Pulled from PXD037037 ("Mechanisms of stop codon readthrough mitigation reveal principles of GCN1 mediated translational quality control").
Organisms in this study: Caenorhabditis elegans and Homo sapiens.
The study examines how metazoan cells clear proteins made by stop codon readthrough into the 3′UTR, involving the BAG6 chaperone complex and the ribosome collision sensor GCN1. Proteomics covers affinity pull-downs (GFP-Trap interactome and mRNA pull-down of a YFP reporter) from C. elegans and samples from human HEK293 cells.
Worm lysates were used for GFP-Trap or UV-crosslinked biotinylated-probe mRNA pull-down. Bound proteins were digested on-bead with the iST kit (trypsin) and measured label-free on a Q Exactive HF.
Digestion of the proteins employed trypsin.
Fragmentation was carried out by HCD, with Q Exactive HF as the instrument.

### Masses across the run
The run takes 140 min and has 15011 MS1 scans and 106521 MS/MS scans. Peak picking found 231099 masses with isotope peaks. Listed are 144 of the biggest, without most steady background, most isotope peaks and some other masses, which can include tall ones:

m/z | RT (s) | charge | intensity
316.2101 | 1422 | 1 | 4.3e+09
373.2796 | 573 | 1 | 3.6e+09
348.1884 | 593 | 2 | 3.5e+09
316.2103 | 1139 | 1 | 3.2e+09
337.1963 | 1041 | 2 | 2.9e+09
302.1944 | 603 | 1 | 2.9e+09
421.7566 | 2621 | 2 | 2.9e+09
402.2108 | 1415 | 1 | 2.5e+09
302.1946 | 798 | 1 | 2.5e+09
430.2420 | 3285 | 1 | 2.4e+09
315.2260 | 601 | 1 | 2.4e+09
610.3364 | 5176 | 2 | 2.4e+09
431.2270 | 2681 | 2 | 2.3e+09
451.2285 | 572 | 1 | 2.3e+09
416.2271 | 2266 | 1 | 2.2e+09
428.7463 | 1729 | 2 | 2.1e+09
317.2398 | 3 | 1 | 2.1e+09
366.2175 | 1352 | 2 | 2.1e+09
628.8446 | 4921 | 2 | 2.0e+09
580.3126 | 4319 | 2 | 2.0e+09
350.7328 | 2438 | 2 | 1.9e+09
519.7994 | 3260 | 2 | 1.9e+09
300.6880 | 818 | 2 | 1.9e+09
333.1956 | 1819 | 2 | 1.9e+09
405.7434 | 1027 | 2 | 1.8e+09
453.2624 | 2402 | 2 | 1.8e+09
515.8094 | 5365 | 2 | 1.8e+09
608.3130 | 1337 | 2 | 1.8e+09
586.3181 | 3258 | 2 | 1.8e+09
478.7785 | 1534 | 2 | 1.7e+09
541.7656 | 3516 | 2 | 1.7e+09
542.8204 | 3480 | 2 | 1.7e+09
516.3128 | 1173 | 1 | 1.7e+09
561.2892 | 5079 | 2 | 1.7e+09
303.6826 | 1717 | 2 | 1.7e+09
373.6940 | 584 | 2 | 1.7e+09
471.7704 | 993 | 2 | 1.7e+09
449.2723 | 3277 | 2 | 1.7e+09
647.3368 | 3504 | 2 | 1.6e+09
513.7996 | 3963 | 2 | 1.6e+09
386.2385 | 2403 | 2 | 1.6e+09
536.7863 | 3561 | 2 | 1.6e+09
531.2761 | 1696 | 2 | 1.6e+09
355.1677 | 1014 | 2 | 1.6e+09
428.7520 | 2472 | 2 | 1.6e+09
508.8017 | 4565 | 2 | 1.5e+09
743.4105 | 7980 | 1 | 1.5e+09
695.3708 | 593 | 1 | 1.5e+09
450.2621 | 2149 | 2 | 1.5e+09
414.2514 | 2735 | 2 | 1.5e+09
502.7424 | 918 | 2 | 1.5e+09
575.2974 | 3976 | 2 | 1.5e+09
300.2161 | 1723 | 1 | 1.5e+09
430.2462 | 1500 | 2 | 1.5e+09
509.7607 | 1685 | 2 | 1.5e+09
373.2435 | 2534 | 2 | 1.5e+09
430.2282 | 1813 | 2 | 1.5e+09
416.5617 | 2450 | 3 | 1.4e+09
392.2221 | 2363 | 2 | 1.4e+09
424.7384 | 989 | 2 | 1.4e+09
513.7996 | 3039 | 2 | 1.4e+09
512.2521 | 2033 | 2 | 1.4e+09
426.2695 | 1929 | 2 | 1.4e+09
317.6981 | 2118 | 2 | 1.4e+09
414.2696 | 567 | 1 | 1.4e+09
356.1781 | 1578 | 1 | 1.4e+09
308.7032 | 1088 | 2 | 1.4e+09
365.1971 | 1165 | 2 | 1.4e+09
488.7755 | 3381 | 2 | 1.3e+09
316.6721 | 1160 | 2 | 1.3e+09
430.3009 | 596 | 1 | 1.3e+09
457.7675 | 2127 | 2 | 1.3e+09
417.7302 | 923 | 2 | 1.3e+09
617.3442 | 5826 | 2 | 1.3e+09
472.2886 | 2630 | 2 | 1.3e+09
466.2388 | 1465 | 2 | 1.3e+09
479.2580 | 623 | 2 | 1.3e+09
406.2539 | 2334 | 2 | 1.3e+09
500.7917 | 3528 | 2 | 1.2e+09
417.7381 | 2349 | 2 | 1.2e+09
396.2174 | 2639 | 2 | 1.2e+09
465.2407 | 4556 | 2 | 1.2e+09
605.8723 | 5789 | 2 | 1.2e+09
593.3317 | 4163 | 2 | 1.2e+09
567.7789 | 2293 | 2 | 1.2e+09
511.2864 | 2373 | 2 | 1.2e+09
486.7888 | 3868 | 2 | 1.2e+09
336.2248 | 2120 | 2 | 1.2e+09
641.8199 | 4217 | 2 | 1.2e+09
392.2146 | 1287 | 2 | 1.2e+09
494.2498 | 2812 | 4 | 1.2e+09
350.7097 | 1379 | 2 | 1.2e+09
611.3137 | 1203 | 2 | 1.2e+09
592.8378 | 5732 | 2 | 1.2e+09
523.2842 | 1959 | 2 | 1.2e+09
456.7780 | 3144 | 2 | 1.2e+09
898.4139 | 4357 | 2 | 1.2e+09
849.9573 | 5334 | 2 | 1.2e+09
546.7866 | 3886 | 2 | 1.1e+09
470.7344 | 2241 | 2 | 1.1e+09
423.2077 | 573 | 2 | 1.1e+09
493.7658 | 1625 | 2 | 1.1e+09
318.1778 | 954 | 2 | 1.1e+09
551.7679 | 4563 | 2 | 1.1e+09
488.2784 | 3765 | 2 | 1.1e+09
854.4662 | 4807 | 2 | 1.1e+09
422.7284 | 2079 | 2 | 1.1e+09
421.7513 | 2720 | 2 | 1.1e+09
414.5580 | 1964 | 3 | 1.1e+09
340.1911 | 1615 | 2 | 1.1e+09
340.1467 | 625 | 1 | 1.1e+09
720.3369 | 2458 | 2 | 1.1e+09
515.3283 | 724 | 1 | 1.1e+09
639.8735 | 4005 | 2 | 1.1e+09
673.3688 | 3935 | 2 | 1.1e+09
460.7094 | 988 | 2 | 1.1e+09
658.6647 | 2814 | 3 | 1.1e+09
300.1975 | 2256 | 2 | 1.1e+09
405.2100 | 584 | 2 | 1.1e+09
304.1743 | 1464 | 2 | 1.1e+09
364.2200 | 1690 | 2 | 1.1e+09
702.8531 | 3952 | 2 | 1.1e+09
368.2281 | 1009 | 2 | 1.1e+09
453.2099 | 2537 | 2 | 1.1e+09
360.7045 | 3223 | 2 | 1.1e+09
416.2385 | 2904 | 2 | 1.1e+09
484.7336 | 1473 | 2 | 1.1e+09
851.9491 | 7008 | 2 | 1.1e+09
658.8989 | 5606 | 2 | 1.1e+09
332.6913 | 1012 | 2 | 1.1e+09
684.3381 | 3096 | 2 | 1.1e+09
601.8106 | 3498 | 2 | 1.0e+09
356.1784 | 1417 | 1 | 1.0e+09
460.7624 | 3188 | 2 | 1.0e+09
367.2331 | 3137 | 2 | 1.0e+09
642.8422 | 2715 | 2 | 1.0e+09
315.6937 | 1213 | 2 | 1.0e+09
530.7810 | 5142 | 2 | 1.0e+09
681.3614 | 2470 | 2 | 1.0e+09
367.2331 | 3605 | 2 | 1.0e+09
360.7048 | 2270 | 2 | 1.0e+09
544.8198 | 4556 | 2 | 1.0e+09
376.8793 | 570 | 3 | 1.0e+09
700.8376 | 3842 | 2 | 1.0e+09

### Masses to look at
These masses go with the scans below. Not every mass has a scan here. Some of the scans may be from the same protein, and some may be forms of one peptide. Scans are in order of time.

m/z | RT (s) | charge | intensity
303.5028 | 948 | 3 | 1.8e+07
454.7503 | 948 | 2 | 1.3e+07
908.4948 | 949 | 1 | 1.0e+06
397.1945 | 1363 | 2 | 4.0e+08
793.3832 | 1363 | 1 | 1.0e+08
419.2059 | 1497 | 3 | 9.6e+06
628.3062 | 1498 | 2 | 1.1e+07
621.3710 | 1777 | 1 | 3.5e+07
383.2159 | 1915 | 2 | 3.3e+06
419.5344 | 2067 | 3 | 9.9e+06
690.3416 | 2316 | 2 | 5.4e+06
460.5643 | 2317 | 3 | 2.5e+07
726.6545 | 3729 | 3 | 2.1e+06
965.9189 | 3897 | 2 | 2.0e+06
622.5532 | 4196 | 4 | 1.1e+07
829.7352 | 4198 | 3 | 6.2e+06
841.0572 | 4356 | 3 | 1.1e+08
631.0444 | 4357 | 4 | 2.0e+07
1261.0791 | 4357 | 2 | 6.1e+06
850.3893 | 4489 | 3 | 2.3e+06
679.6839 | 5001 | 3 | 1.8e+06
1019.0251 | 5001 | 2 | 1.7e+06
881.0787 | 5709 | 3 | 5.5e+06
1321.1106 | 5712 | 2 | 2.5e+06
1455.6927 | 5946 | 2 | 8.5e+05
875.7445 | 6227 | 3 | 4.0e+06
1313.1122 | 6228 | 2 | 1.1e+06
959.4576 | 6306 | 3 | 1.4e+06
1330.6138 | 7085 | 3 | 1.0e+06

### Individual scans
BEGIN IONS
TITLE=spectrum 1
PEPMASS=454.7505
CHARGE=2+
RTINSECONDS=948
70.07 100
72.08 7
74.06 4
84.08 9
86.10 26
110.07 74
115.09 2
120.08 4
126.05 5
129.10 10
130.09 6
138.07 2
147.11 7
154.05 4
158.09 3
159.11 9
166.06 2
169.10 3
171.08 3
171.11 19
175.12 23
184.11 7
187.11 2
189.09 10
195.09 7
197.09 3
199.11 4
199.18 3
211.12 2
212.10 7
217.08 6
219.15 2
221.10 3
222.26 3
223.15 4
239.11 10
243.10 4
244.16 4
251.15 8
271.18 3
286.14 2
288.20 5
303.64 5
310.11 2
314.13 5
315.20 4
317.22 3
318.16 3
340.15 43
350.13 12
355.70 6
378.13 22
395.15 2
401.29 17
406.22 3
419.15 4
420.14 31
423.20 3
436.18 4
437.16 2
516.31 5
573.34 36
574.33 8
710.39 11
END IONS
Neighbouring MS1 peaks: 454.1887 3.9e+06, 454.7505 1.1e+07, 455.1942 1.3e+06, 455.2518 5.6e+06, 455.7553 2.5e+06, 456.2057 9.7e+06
Best hit: PTHGDIIR
Estimated confidence: 0.98
From: Ornithine aminotransferase, mitochondrial (OAT, P04181, Homo sapiens) (or a close relative)
Peak assignments:
70.07 imm. P
110.07 imm. H
573.34 y5
86.10 imm. L/I
175.12 y1
171.11 a2
401.29 y3
710.39 y6
239.11 int. TH
195.09 int. HG
355.70 y6²⁺
288.20 y2
516.31 y4
199.11 b2
74.06 imm. T
406.22 y7²⁺
158.09 y1-NH3
271.18 y2-NH3
221.10 int. TH-H2O
318.16 b3-H2O
423.20 int. HGDI
310.11 int. HGD
286.14 int. GDI
211.12 int. TH-CO

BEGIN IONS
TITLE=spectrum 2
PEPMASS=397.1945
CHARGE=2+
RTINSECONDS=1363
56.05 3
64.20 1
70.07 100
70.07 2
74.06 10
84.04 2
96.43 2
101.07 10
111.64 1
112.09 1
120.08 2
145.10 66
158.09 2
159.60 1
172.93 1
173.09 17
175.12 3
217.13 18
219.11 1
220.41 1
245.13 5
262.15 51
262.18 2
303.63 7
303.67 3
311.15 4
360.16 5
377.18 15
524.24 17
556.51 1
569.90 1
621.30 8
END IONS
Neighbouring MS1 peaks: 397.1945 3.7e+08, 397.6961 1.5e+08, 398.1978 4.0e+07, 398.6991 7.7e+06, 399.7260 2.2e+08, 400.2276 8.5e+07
Best hit: TAPFDSR
Estimated confidence: 0.99
From: Cytochrome c oxidase subunit 6B1 (COX6B1, P14854, Homo sapiens)
Peak assignments:
70.07 imm. P
145.10 a2
262.15 y2
524.24 y4
173.09 b2
377.18 y3
74.06 a1
621.30 y5
360.16 y3-NH3
245.13 y2-NH3
311.15 y5²⁺
175.12 y1
120.08 imm. F
158.09 y1-NH3
112.09 imm. R-NH3

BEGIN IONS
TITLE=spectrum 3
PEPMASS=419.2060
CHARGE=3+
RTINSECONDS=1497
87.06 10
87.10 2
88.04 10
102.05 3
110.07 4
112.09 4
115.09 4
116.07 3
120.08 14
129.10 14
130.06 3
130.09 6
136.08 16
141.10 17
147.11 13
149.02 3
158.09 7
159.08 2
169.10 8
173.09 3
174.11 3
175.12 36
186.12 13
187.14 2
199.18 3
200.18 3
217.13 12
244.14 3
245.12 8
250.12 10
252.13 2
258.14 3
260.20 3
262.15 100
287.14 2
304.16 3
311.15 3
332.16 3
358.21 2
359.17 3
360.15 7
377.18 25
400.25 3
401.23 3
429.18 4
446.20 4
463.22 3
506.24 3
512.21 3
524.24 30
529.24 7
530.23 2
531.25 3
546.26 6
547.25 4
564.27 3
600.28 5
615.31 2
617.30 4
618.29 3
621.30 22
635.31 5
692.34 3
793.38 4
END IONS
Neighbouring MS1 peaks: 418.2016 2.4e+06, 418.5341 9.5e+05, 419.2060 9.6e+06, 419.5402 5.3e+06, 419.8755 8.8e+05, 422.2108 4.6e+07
Best hit: (cam)-NYKTAPFDSR
Estimated confidence: 0.40
Could also be: NYK(cam)TAPFDSR (0.35)
Same sequence; the site is what is uncertain.
From: Cytochrome c oxidase subunit 6B1 (COX6B1, P14854, Homo sapiens), if the peptide is right
Peak assignments (best match):
262.15 y2
175.12 y1
524.24 y4
377.18 y3
621.30 y5
141.10 int. AP-CO
136.08 imm. Y
120.08 imm. F
87.06 imm. N
88.04 imm. D
245.12 y2-NH3
169.10 int. AP
360.15 y3-NH3
158.09 y1-NH3
546.26 b4-H2O
635.31 b5
446.20 b3-NH3
112.09 imm. R-NH3
547.25 b4-NH3
617.30 b5-H2O
793.38 y7
311.15 y5²⁺
564.27 b4
692.34 y6
173.09 int. TA
618.29 b5-NH3
244.14 y2-H2O
463.22 b3

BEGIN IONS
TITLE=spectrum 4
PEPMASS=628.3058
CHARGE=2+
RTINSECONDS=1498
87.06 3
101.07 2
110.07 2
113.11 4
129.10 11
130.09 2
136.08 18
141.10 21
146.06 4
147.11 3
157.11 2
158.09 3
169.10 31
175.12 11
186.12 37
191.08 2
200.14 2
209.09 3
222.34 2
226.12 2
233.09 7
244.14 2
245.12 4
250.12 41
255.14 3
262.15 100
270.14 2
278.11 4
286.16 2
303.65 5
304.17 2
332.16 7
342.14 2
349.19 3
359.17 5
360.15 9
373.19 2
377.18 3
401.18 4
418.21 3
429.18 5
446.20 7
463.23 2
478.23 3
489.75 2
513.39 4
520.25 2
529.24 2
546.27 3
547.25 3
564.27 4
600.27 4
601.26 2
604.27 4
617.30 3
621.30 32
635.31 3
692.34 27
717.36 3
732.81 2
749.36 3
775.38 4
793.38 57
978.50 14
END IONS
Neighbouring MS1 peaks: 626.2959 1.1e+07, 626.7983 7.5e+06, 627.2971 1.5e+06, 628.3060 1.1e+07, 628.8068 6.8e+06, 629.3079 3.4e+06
Compared with scan 2, this peptide measures about 462.22 Da heavier. The peaks in common include scan 2's y1, y2, y3 and y5. Moved by the same mass: scan 2's b2 to 635.31 (b5 here).
Best hit: NYK(cam)TAPFDSR
Estimated confidence: 0.90
From: Cytochrome c oxidase subunit 6B1 (COX6B1, P14854, Homo sapiens)
Peak assignments:
262.15 y2
793.38 y7
250.12 a2
621.30 y5
169.10 int. AP
692.34 y6
141.10 int. AP-CO
136.08 imm. Y
978.50 y8
175.12 y1
360.15 y3-NH3
446.20 b3-NH3
359.17 y3-H2O
775.38 y7-H2O
278.11 b2
564.27 b4
604.27 y5-NH3
245.12 y2-NH3
349.19 int. YK(cam)
635.31 b5
546.27 b4-H2O
87.06 a1
158.09 y1-NH3
377.18 y3
617.30 b5-H2O
547.25 b4-NH3
489.75 y8²⁺
463.23 b3
270.14 int. TAP
244.14 y2-H2O
157.11 y1-H2O

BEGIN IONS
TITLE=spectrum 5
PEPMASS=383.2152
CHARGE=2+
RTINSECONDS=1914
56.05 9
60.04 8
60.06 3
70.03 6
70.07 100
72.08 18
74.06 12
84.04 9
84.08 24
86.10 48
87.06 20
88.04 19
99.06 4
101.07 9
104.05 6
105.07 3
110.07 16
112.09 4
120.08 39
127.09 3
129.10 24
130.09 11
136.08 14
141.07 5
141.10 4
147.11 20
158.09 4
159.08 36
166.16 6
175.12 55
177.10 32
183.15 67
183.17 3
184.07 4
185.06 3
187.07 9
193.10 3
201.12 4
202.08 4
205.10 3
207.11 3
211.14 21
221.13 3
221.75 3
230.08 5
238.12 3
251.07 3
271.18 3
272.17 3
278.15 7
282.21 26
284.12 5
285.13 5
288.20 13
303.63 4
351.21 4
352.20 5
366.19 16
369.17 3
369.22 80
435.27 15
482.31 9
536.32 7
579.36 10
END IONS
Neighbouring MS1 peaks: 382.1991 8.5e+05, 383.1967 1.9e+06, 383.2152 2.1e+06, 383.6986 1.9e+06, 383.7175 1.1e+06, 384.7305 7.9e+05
Best hit: DAPLPPR
Estimated confidence: 0.98
From: Protein YIF1A (YIF1A, O95070, Homo sapiens)
Peak assignments:
70.07 imm. P
369.22 y3
183.15 int. PL-CO
175.12 y1
86.10 imm. L/I
159.08 a2
211.14 int. PL
88.04 a1
579.36 y5
482.31 y4
187.07 b2
352.20 y3-NH3
284.12 b3
351.21 y3-H2O
112.09 imm. R-NH3
158.09 y1-NH3
272.17 y2

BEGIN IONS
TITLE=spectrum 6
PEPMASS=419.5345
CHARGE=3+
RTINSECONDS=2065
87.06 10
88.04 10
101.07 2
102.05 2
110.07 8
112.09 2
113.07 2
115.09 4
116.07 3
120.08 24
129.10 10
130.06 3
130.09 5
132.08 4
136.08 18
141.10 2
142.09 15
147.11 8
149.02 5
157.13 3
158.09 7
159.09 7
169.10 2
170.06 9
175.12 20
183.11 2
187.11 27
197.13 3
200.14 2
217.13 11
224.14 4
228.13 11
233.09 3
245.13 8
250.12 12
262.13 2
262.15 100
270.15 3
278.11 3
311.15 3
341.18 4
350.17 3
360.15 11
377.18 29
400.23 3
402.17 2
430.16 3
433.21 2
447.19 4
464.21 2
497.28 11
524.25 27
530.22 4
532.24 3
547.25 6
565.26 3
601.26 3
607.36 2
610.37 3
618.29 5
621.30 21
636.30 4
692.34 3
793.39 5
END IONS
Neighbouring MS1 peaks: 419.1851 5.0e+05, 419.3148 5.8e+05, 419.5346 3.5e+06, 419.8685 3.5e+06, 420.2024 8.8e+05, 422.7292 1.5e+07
Against scan 4, this peptide measures about 0.98 Da heavier. The peaks in common include that scan's b2, y1, y2, y3, y5, y6 and y7. Shifted by that mass: scan 4's b3 to 464.21, b4 to 565.26, b5 to 636.30.
Best hit: NYK(cm)TAPFDSR
Estimated confidence: 0.75
From: Cytochrome c oxidase subunit 6B1 (COX6B1, P14854, Homo sapiens), if the peptide is right
Peak assignments:
262.15 y2
377.18 y3
524.25 y4
120.08 imm. F
621.30 y5
175.12 y1
136.08 imm. Y
250.12 a2
360.15 y3-NH3
87.06 a1
88.04 imm. D
245.13 y2-NH3
158.09 y1-NH3
547.25 b4-H2O
618.29 b5-H2O
793.39 y7
447.19 b3-NH3
636.30 b5
278.11 b2
311.15 y5²⁺
692.34 y6
565.26 b4
350.17 int. YK(cm)
270.15 int. TAP
464.21 b3
169.10 int. AP
112.09 imm. R-NH3
141.10 int. AP-CO

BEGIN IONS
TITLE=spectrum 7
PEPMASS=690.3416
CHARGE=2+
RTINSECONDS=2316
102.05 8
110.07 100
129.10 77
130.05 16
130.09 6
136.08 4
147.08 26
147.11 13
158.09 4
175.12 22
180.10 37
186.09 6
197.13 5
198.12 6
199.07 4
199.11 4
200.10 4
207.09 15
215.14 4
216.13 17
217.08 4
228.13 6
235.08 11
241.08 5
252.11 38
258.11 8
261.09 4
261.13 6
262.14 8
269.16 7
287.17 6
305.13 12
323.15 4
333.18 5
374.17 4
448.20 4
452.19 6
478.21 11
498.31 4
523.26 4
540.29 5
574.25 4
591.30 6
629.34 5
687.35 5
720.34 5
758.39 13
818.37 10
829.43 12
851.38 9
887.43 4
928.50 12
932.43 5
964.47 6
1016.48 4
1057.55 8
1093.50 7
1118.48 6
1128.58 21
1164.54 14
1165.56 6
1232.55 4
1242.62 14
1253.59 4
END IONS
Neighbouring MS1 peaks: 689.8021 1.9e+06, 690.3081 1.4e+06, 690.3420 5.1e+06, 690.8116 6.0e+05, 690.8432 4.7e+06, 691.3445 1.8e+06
Best hit: HNAEVAAFHLDR
Estimated confidence: 0.99
From: Glycosaminoglycan xylosylkinase (FAM20B, O75063, Homo sapiens)
Peak assignments:
110.07 imm. H
252.11 b2
175.12 y1
1128.58 y10
1242.62 y11
758.39 y6
829.43 y7
305.13 b3-H2O
928.50 y8
235.08 b2-NH3
1057.55 y9
102.05 imm. E
186.09 int. NA
452.19 b4
687.35 y5
540.29 y4
323.15 b3
523.26 y4-NH3
158.09 y1-NH3
Probable co-eluting peptide: IM(ox)ADNPSWDGEK (2+), giving y1 147.11, b2 261.13, y3 333.18, y4 448.20, y7 818.37, y10 1118.48

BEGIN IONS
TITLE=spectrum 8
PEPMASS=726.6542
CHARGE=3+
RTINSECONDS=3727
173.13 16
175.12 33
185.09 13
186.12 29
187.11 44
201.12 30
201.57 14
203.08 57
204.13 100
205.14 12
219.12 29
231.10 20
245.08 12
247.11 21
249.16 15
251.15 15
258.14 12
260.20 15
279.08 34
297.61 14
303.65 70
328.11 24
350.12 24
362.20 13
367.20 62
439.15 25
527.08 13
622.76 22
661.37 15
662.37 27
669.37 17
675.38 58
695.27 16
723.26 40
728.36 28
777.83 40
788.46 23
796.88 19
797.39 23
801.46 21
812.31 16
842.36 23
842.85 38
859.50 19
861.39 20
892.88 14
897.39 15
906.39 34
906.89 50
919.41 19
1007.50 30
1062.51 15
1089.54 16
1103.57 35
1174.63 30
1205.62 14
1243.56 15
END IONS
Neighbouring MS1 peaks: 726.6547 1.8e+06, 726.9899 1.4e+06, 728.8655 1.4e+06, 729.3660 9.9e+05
Best hit: EDTE(-h2o)EHHLRDYFEQYGK
Estimated confidence: 0.40
Could also be: EDT(-h2o)EEHHLRDYFEQYGK (0.35); ED(-h2o)TEEHHLRDYFEQYGK (0.10)
Same sequence; the site is what is uncertain.
From: Heterogeneous nuclear ribonucleoprotein A1 (HNRNPA1, P09651, Homo sapiens) (or a close relative)
Peak assignments (best match):
204.13 y2
367.20 y3
906.89 b14²⁺ isotope
187.11 y2-NH3
723.26 b6
777.83 b12²⁺
842.85 b13²⁺ isotope
906.39 b14²⁺
186.12 y2-H2O
728.36 y11²⁺
439.15 b4-H2O
328.11 b3-H2O
842.36 b13²⁺
797.39 y12²⁺ isotope
622.76 b10²⁺
796.88 y12²⁺
245.08 b2

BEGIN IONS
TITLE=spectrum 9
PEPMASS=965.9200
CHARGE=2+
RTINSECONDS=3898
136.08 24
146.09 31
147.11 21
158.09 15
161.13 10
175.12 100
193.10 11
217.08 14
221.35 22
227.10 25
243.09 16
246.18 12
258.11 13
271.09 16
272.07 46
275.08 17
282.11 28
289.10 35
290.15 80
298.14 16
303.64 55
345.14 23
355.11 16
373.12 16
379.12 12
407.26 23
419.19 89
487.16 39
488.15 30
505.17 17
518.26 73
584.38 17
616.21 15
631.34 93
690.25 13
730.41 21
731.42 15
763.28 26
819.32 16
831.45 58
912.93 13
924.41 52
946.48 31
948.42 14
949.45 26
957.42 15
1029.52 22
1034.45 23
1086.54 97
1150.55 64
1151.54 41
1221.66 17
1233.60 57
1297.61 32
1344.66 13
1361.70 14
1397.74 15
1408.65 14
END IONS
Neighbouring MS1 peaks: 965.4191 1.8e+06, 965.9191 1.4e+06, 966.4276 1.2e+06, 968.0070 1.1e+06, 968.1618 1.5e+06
Best hit: QC(cam)TDQFGM(ox)DTVLVEDR with an M+1 precursor
Estimated confidence: 0.99
From: Glycosaminoglycan xylosylkinase (FAM20B, O75063, Homo sapiens)
Peak assignments:
175.12 y1
1086.54 y10-CH4SO
631.34 y5
419.19 y3
290.15 y2
518.26 y4
1150.55 y10
831.45 y7
1233.60 y11-CH4SO
272.07 b2-NH3
487.16 b4-H2O
289.10 b2
1297.61 y11
946.48 y8
488.15 b4-NH3
763.28 b6-NH3
345.14 int. TDQ
1029.52 y9-CH4SO
730.41 y6
505.17 b4
271.09 b2-H2O
819.32 b7-H2O
373.12 b3-NH3
616.21 b5-NH3
158.09 y1-NH3
217.08 int. TD
1408.65 y12-NH3

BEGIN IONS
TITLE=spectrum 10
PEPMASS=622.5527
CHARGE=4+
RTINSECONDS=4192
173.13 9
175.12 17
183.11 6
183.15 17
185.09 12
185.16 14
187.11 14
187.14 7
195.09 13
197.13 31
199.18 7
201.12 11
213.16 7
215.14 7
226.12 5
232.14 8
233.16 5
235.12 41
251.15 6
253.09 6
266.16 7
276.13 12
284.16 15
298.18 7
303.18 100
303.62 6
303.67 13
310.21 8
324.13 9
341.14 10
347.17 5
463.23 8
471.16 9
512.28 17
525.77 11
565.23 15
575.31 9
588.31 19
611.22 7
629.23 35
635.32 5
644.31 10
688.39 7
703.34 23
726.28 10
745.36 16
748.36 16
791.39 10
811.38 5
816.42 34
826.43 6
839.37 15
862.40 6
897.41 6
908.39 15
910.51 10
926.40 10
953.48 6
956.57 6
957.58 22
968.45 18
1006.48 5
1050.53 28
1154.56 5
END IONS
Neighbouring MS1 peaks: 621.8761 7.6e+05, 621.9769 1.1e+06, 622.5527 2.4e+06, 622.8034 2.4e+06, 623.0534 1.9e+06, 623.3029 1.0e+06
Best hit: SAM(ox)AHDPISPVLSDPHLDAVDQR
Estimated confidence: 0.99
From: Glycosaminoglycan xylosylkinase (FAM20B, O75063, Homo sapiens)
Peak assignments:
303.18 y2
629.23 b6
816.42 y7
1050.53 y9
703.34 y6
588.31 y5
175.12 y1
284.16 int. SPV
908.39 b9-H2O
839.37 b8
565.23 b6-CH4SO
525.77 y9²⁺
726.28 b7
926.40 b9
324.13 int. AHD
471.16 int. M(ox)AHD
310.21 int. PVL
463.23 int. HDPI
298.18 int. PIS
611.22 b6-H2O
953.48 y8
862.40 b9-CH4SO
811.38 a8

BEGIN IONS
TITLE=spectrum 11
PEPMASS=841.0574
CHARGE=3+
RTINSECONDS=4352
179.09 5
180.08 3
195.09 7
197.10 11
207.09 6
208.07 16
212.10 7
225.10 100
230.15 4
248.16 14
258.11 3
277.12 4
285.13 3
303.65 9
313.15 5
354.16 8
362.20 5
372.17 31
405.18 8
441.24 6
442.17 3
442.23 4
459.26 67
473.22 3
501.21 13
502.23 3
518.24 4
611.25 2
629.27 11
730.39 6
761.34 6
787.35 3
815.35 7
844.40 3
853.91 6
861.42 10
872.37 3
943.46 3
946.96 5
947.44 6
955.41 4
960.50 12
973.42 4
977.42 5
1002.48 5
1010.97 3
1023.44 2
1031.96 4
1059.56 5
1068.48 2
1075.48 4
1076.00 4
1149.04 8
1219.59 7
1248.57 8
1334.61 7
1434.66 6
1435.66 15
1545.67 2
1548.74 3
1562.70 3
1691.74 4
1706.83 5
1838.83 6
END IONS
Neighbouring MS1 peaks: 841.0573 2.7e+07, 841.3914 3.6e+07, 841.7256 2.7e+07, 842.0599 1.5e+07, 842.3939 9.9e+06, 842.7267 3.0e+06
Best hit: SHFEQWGTLTDC(cam)VVMRDPNTK
Estimated confidence: 0.99
From: Heterogeneous nuclear ribonucleoprotein A1 (HNRNPA1, P09651, Homo sapiens) (or a close relative)
Peak assignments:
225.10 b2
459.26 y4
372.17 b3
1435.66 y12
248.16 y2
501.21 b4
960.50 y8
629.27 b5
197.10 a2
861.42 y7
354.16 b3-H2O
1149.04 y19²⁺
405.18 int. FEQ
815.35 b6
1219.59 y10
1334.61 y11
212.10 int. PN
853.91 y15²⁺
441.24 y4-H2O
207.09 b2-H2O
730.39 y6
313.15 int. PNT
1059.56 y9
946.96 y16²⁺
362.20 y3
1002.48 y17-NH3²⁺
1706.83 y15
973.42 b8
230.15 y2-H2O
442.23 y4-NH3
277.12 int. FE
1031.96 b17²⁺
955.41 b8-H2O
943.46 y8-NH3
872.37 b7
1548.74 y13
473.22 a4
285.13 int. HF
258.11 int. EQ
844.40 y7-NH3
1010.97 y17²⁺
787.35 a6
1023.44 b17-NH3²⁺
1068.48 b9-H2O
611.25 b5-H2O

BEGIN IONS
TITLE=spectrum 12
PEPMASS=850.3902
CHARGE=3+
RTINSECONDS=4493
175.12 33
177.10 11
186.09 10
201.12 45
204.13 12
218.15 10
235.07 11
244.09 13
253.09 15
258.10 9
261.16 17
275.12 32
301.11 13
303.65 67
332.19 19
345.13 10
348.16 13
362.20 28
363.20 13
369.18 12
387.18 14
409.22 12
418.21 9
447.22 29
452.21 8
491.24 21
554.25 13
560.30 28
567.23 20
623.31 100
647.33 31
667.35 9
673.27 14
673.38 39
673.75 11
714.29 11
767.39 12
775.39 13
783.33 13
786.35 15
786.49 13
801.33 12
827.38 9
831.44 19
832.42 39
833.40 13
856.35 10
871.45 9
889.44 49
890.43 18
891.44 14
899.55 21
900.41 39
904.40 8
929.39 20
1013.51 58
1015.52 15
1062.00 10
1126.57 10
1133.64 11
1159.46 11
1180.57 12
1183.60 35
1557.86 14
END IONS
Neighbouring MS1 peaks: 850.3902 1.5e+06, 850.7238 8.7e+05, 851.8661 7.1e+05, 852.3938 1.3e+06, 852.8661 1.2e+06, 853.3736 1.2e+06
Best hit: HHYESFQDDEGASM(ox)LILLDNAK
Estimated confidence: 0.99
From: Glycosaminoglycan xylosylkinase (FAM20B, O75063, Homo sapiens)
Peak assignments:
201.12 y2-NH3
673.38 y6
275.12 b2
447.22 y4
560.30 y5
899.55 y8
929.39 b7
567.23 b4
332.19 y3
673.27 b11²⁺
348.16 int. SM(ox)L
301.11 int. DNA
783.33 b6-H2O
801.33 b6
1159.46 b9
1133.64 y10
218.15 y2

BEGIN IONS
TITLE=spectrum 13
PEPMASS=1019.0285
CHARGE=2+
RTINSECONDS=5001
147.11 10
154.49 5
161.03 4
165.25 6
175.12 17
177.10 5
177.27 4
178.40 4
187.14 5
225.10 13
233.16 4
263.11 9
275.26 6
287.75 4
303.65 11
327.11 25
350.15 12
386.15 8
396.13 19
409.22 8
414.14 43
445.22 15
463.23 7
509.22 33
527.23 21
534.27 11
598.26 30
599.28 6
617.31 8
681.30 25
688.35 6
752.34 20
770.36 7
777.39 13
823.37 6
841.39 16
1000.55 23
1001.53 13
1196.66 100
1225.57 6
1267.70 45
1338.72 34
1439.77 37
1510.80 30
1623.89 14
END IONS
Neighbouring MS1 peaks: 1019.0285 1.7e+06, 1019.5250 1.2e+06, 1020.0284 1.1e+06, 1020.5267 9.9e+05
Best hit: (ac)-M(ox)HSLATAAPVPTTLAQVDR
Estimated confidence: 0.99
From: CCR4-NOT transcription complex subunit 9 (CNOT9, Q92600, Homo sapiens)
Peak assignments:
1196.66 y11
1267.70 y12
414.14 b3
1439.77 y14
1338.72 y13
509.22 b4-H2O
1510.80 y15
598.26 b5
681.30 b6-H2O
327.11 b2
1000.55 y9
527.23 b4
752.34 b7-H2O
396.13 b3-H2O
175.12 y1
841.39 b8
1623.89 y16
225.10 int. HS
777.39 b8-CH4SO
350.15 b3-CH4SO
534.27 b5-CH4SO
263.11 b2-CH4SO
386.15 a3
409.22 int. HSLA
770.36 b7
463.23 b4-CH4SO
823.37 b8-H2O

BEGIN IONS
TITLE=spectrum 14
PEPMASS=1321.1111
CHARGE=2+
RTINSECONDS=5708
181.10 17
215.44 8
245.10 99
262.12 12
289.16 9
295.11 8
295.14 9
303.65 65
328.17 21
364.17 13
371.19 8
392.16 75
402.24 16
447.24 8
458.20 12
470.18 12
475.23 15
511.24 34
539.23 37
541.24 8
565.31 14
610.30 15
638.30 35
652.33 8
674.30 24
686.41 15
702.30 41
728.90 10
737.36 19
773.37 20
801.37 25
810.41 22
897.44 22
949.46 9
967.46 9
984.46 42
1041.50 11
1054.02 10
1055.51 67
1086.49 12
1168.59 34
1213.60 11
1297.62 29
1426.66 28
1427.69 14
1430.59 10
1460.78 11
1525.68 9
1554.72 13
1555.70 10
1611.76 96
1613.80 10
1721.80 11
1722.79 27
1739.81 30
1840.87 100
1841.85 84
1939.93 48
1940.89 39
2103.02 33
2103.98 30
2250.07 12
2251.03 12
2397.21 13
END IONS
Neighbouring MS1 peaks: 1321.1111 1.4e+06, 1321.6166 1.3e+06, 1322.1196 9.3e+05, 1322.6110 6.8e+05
Best hit: PM(ox)FFYVTQGQEEIASSGTSYLNR
Estimated confidence: 0.99
From: Regulator of nonsense transcripts 1 (UPF1, Q92900, Homo sapiens)
Peak assignments:
1840.87 y17
245.10 b2
1611.76 y15
392.16 b3
1055.51 y10
1939.93 y18
984.46 y9
702.30 b5
539.23 b4
638.30 b5-CH4SO
1168.59 y11
511.24 a4
2103.02 y19
1739.81 y16
1297.62 y12
1426.66 y13
1722.79 y16-NH3
801.37 b6
674.30 a5
810.41 y7
897.44 y8
328.17 b3-CH4SO
773.37 a6
737.36 b6-CH4SO
181.10 b2-CH4SO
402.24 y3
475.23 b4-CH4SO
565.31 y4
364.17 a3
1554.72 y14
2250.07 y20
458.20 int. FFY
1721.80 y16-H2O
967.46 y9-NH3
295.14 int. FF
289.16 y2
295.11 int. M(ox)F
652.33 y5

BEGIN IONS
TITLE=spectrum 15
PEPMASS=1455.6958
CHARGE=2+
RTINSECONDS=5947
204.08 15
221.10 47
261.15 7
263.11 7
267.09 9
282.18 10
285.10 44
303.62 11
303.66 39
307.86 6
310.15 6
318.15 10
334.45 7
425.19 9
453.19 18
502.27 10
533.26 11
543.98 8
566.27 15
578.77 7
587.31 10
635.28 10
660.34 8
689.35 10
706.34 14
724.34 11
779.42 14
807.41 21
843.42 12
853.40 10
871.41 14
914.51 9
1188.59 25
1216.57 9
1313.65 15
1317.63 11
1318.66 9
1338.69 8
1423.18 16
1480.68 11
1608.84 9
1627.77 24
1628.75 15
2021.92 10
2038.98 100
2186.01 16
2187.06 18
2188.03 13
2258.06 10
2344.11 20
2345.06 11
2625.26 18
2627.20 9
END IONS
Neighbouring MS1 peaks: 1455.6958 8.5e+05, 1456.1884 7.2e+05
Best hit: M(ox)HPALSAFPSNIFYEGSLQNGVTAADR with an M+1 precursor
Estimated confidence: 0.90
From: Regulator of nonsense transcripts 1 (UPF1, Q92900, Homo sapiens)
Peak assignments:
2038.98 y19
221.10 b2-CH4SO
285.10 b2
1188.59 y12
1627.77 y15
807.41 b8-CH4SO
2344.11 y22
2625.26 y25
453.19 b4
2186.01 y20
566.27 b5
871.41 b8
706.34 b7-H2O
533.26 y5
1480.68 y14
1317.63 y13
724.34 b7
2021.92 y19-NH3
502.27 b5-CH4SO
853.40 b8-H2O
282.18 int. PAL
689.35 y7
425.19 a4
267.09 b2-H2O
660.34 b7-CH4SO

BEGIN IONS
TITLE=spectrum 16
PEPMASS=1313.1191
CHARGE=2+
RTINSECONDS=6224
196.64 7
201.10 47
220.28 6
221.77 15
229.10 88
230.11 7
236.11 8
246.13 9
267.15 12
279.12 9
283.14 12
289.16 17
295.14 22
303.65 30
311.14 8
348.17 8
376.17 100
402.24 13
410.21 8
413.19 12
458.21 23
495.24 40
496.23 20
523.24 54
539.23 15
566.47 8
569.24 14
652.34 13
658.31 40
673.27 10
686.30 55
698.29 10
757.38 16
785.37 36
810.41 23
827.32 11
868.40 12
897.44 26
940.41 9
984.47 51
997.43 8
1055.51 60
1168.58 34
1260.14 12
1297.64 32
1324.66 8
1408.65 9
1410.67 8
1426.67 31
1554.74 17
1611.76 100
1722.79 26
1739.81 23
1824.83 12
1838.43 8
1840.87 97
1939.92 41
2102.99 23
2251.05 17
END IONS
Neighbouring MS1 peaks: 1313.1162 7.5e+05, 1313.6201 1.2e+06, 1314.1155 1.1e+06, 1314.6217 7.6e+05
Against scan 14, the neutral mass is about 15.98 Da lighter. Shared peaks include that scan's y12, y13, y14, y15, y16, y17, y18 and y19. Shifted by that mass: that scan's b3 to 376.17, b4 to 523.24, b5 to 686.30, b6 to 785.37.
Best hit: PMFFYVTQGQEEIASSGTSYLNR
Estimated confidence: 0.99
From: Regulator of nonsense transcripts 1 (UPF1, Q92900, Homo sapiens)
Peak assignments:
376.17 b3
1611.76 y15
1840.87 y17
229.10 b2
1055.51 y10
686.30 b5
523.24 b4
984.47 y9
201.10 a2
1939.92 y18
495.24 a4
658.31 a5
785.37 b6
1168.58 y11
1297.64 y12
1426.67 y13
897.44 y8
1722.79 y16-NH3
810.41 y7
2102.99 y19
1739.81 y16
458.21 int. FFY
295.14 int. FF
1554.74 y14
289.16 y2
757.38 a6
652.34 y5
402.24 y3
868.40 b7-H2O
283.14 int. FY-CO
267.15 int. FF-CO
279.12 int. MF
997.43 b8-NH3
311.14 int. FY
410.21 int. FYV
348.17 a3
230.11 int. TQ

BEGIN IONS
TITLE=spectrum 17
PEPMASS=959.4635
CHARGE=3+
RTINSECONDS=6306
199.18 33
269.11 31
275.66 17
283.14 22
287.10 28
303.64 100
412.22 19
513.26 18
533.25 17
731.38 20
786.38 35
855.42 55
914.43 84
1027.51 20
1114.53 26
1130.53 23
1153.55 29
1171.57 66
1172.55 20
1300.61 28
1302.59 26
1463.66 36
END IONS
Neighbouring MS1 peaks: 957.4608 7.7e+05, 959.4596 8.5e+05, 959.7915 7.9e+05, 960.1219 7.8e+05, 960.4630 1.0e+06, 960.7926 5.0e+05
Best hit: MHPALSAFPSNIFYEGSLQN(-nh3)GVTAADR
Estimated confidence: 0.35
From: Regulator of nonsense transcripts 1 (UPF1, Q92900, Homo sapiens), if the peptide is right
Peak assignments:
914.43 y9
1171.57 y12
855.42 b8
1463.66 y14
786.38 y8
269.11 b2
1153.55 b11
1300.61 y13
1114.53 y11
1027.51 y10
1172.55 b22²⁺
412.22 int. PSNI

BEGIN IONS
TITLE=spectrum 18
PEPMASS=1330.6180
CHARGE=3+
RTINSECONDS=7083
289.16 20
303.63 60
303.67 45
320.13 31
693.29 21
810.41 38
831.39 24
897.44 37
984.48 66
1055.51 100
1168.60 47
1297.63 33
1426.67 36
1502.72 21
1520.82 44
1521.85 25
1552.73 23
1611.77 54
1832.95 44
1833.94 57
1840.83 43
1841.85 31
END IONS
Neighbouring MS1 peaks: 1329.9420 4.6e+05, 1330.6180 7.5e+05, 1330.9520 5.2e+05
Best hit: GFDFQWPQPDKPM(ox)FFYVTQGQEEIASSGTSYLNR with an M+3 precursor
Estimated confidence: 0.80
From: Regulator of nonsense transcripts 1 (UPF1, Q92900, Homo sapiens), if the peptide is right
Peak assignments:
1055.51 y10
984.48 y9
1611.77 y15
1168.60 y11
1840.83 b32-H2O²⁺
810.41 y7
897.44 y8
1426.67 y13
1297.63 y12
320.13 b3
289.16 y2

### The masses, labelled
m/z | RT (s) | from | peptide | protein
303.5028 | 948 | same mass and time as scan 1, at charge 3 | PTHGDIIR | OAT (or a close relative)
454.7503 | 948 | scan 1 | PTHGDIIR | OAT (or a close relative)
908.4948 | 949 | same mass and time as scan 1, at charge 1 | PTHGDIIR | OAT (or a close relative)
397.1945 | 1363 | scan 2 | TAPFDSR | COX6B1
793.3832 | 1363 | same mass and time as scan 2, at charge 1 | TAPFDSR | COX6B1
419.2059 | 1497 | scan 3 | (cam)-NYKTAPFDSR (only a guess) | COX6B1, if the peptide is right
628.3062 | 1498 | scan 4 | NYK(cam)TAPFDSR | COX6B1
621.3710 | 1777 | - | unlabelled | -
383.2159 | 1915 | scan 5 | DAPLPPR | YIF1A
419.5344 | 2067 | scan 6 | NYK(cm)TAPFDSR (uncertain) | COX6B1, if the peptide is right
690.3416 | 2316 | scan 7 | HNAEVAAFHLDR | FAM20B
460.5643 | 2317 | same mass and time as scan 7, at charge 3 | HNAEVAAFHLDR | FAM20B
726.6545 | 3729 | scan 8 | EDTE(-h2o)EHHLRDYFEQYGK (site uncertain) | HNRNPA1 (or a close relative)
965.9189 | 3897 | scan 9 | QC(cam)TDQFGM(ox)DTVLVEDR with an M+1 precursor | FAM20B
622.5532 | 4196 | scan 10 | SAM(ox)AHDPISPVLSDPHLDAVDQR | FAM20B
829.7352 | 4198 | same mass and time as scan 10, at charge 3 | SAM(ox)AHDPISPVLSDPHLDAVDQR | FAM20B
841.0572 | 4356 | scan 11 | SHFEQWGTLTDC(cam)VVMRDPNTK | HNRNPA1 (or a close relative)
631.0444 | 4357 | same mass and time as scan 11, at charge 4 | SHFEQWGTLTDC(cam)VVMRDPNTK | HNRNPA1 (or a close relative)
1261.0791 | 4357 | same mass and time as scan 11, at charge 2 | SHFEQWGTLTDC(cam)VVMRDPNTK | HNRNPA1 (or a close relative)
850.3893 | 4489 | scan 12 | HHYESFQDDEGASM(ox)LILLDNAK | FAM20B
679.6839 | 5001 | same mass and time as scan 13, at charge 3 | (ac)-M(ox)HSLATAAPVPTTLAQVDR | CNOT9
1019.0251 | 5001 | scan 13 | (ac)-M(ox)HSLATAAPVPTTLAQVDR | CNOT9
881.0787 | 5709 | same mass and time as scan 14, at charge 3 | PM(ox)FFYVTQGQEEIASSGTSYLNR | UPF1
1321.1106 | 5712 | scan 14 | PM(ox)FFYVTQGQEEIASSGTSYLNR | UPF1
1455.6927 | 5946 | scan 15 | M(ox)HPALSAFPSNIFYEGSLQNGVTAADR with an M+1 precursor | UPF1
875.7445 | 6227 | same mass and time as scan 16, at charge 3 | PMFFYVTQGQEEIASSGTSYLNR | UPF1
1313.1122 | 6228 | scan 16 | PMFFYVTQGQEEIASSGTSYLNR | UPF1
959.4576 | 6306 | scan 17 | MHPALSAFPSNIFYEGSLQN(-nh3)GVTAADR (only a guess) | UPF1, if the peptide is right
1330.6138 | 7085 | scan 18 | GFDFQWPQPDKPM(ox)FFYVTQGQEEIASSGTSYLNR with an M+3 precursor (uncertain) | UPF1, if the peptide is right

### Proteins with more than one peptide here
- Scans 2 and 4: 2 peptides of Cytochrome c oxidase subunit 6B1 (COX6B1, P14854, Homo sapiens). These scans cover residues 11-20 of its 86 residues. Scans 3 and 6 may belong here too.
- Scans 7, 9, 10 and 12: 4 peptides of Glycosaminoglycan xylosylkinase (FAM20B, O75063, Homo sapiens). These scans cover residues 144-155, 291-312, 356-378 and 388-403 of its 409 residues.
- Scans 8 and 11: 2 peptides of Heterogeneous nuclear ribonucleoprotein A1 (HNRNPA1, P09651, Homo sapiens). These scans cover residues 32-52 and 114-130 of its 372 residues. Each could also come from a close relative.
- Scans 14, 15 and 16: 2 peptides of Regulator of nonsense transcripts 1 (UPF1, Q92900, Homo sapiens). These scans cover residues 715-741 and 756-778 of its 1129 residues. Scans 17 and 18 may belong here too.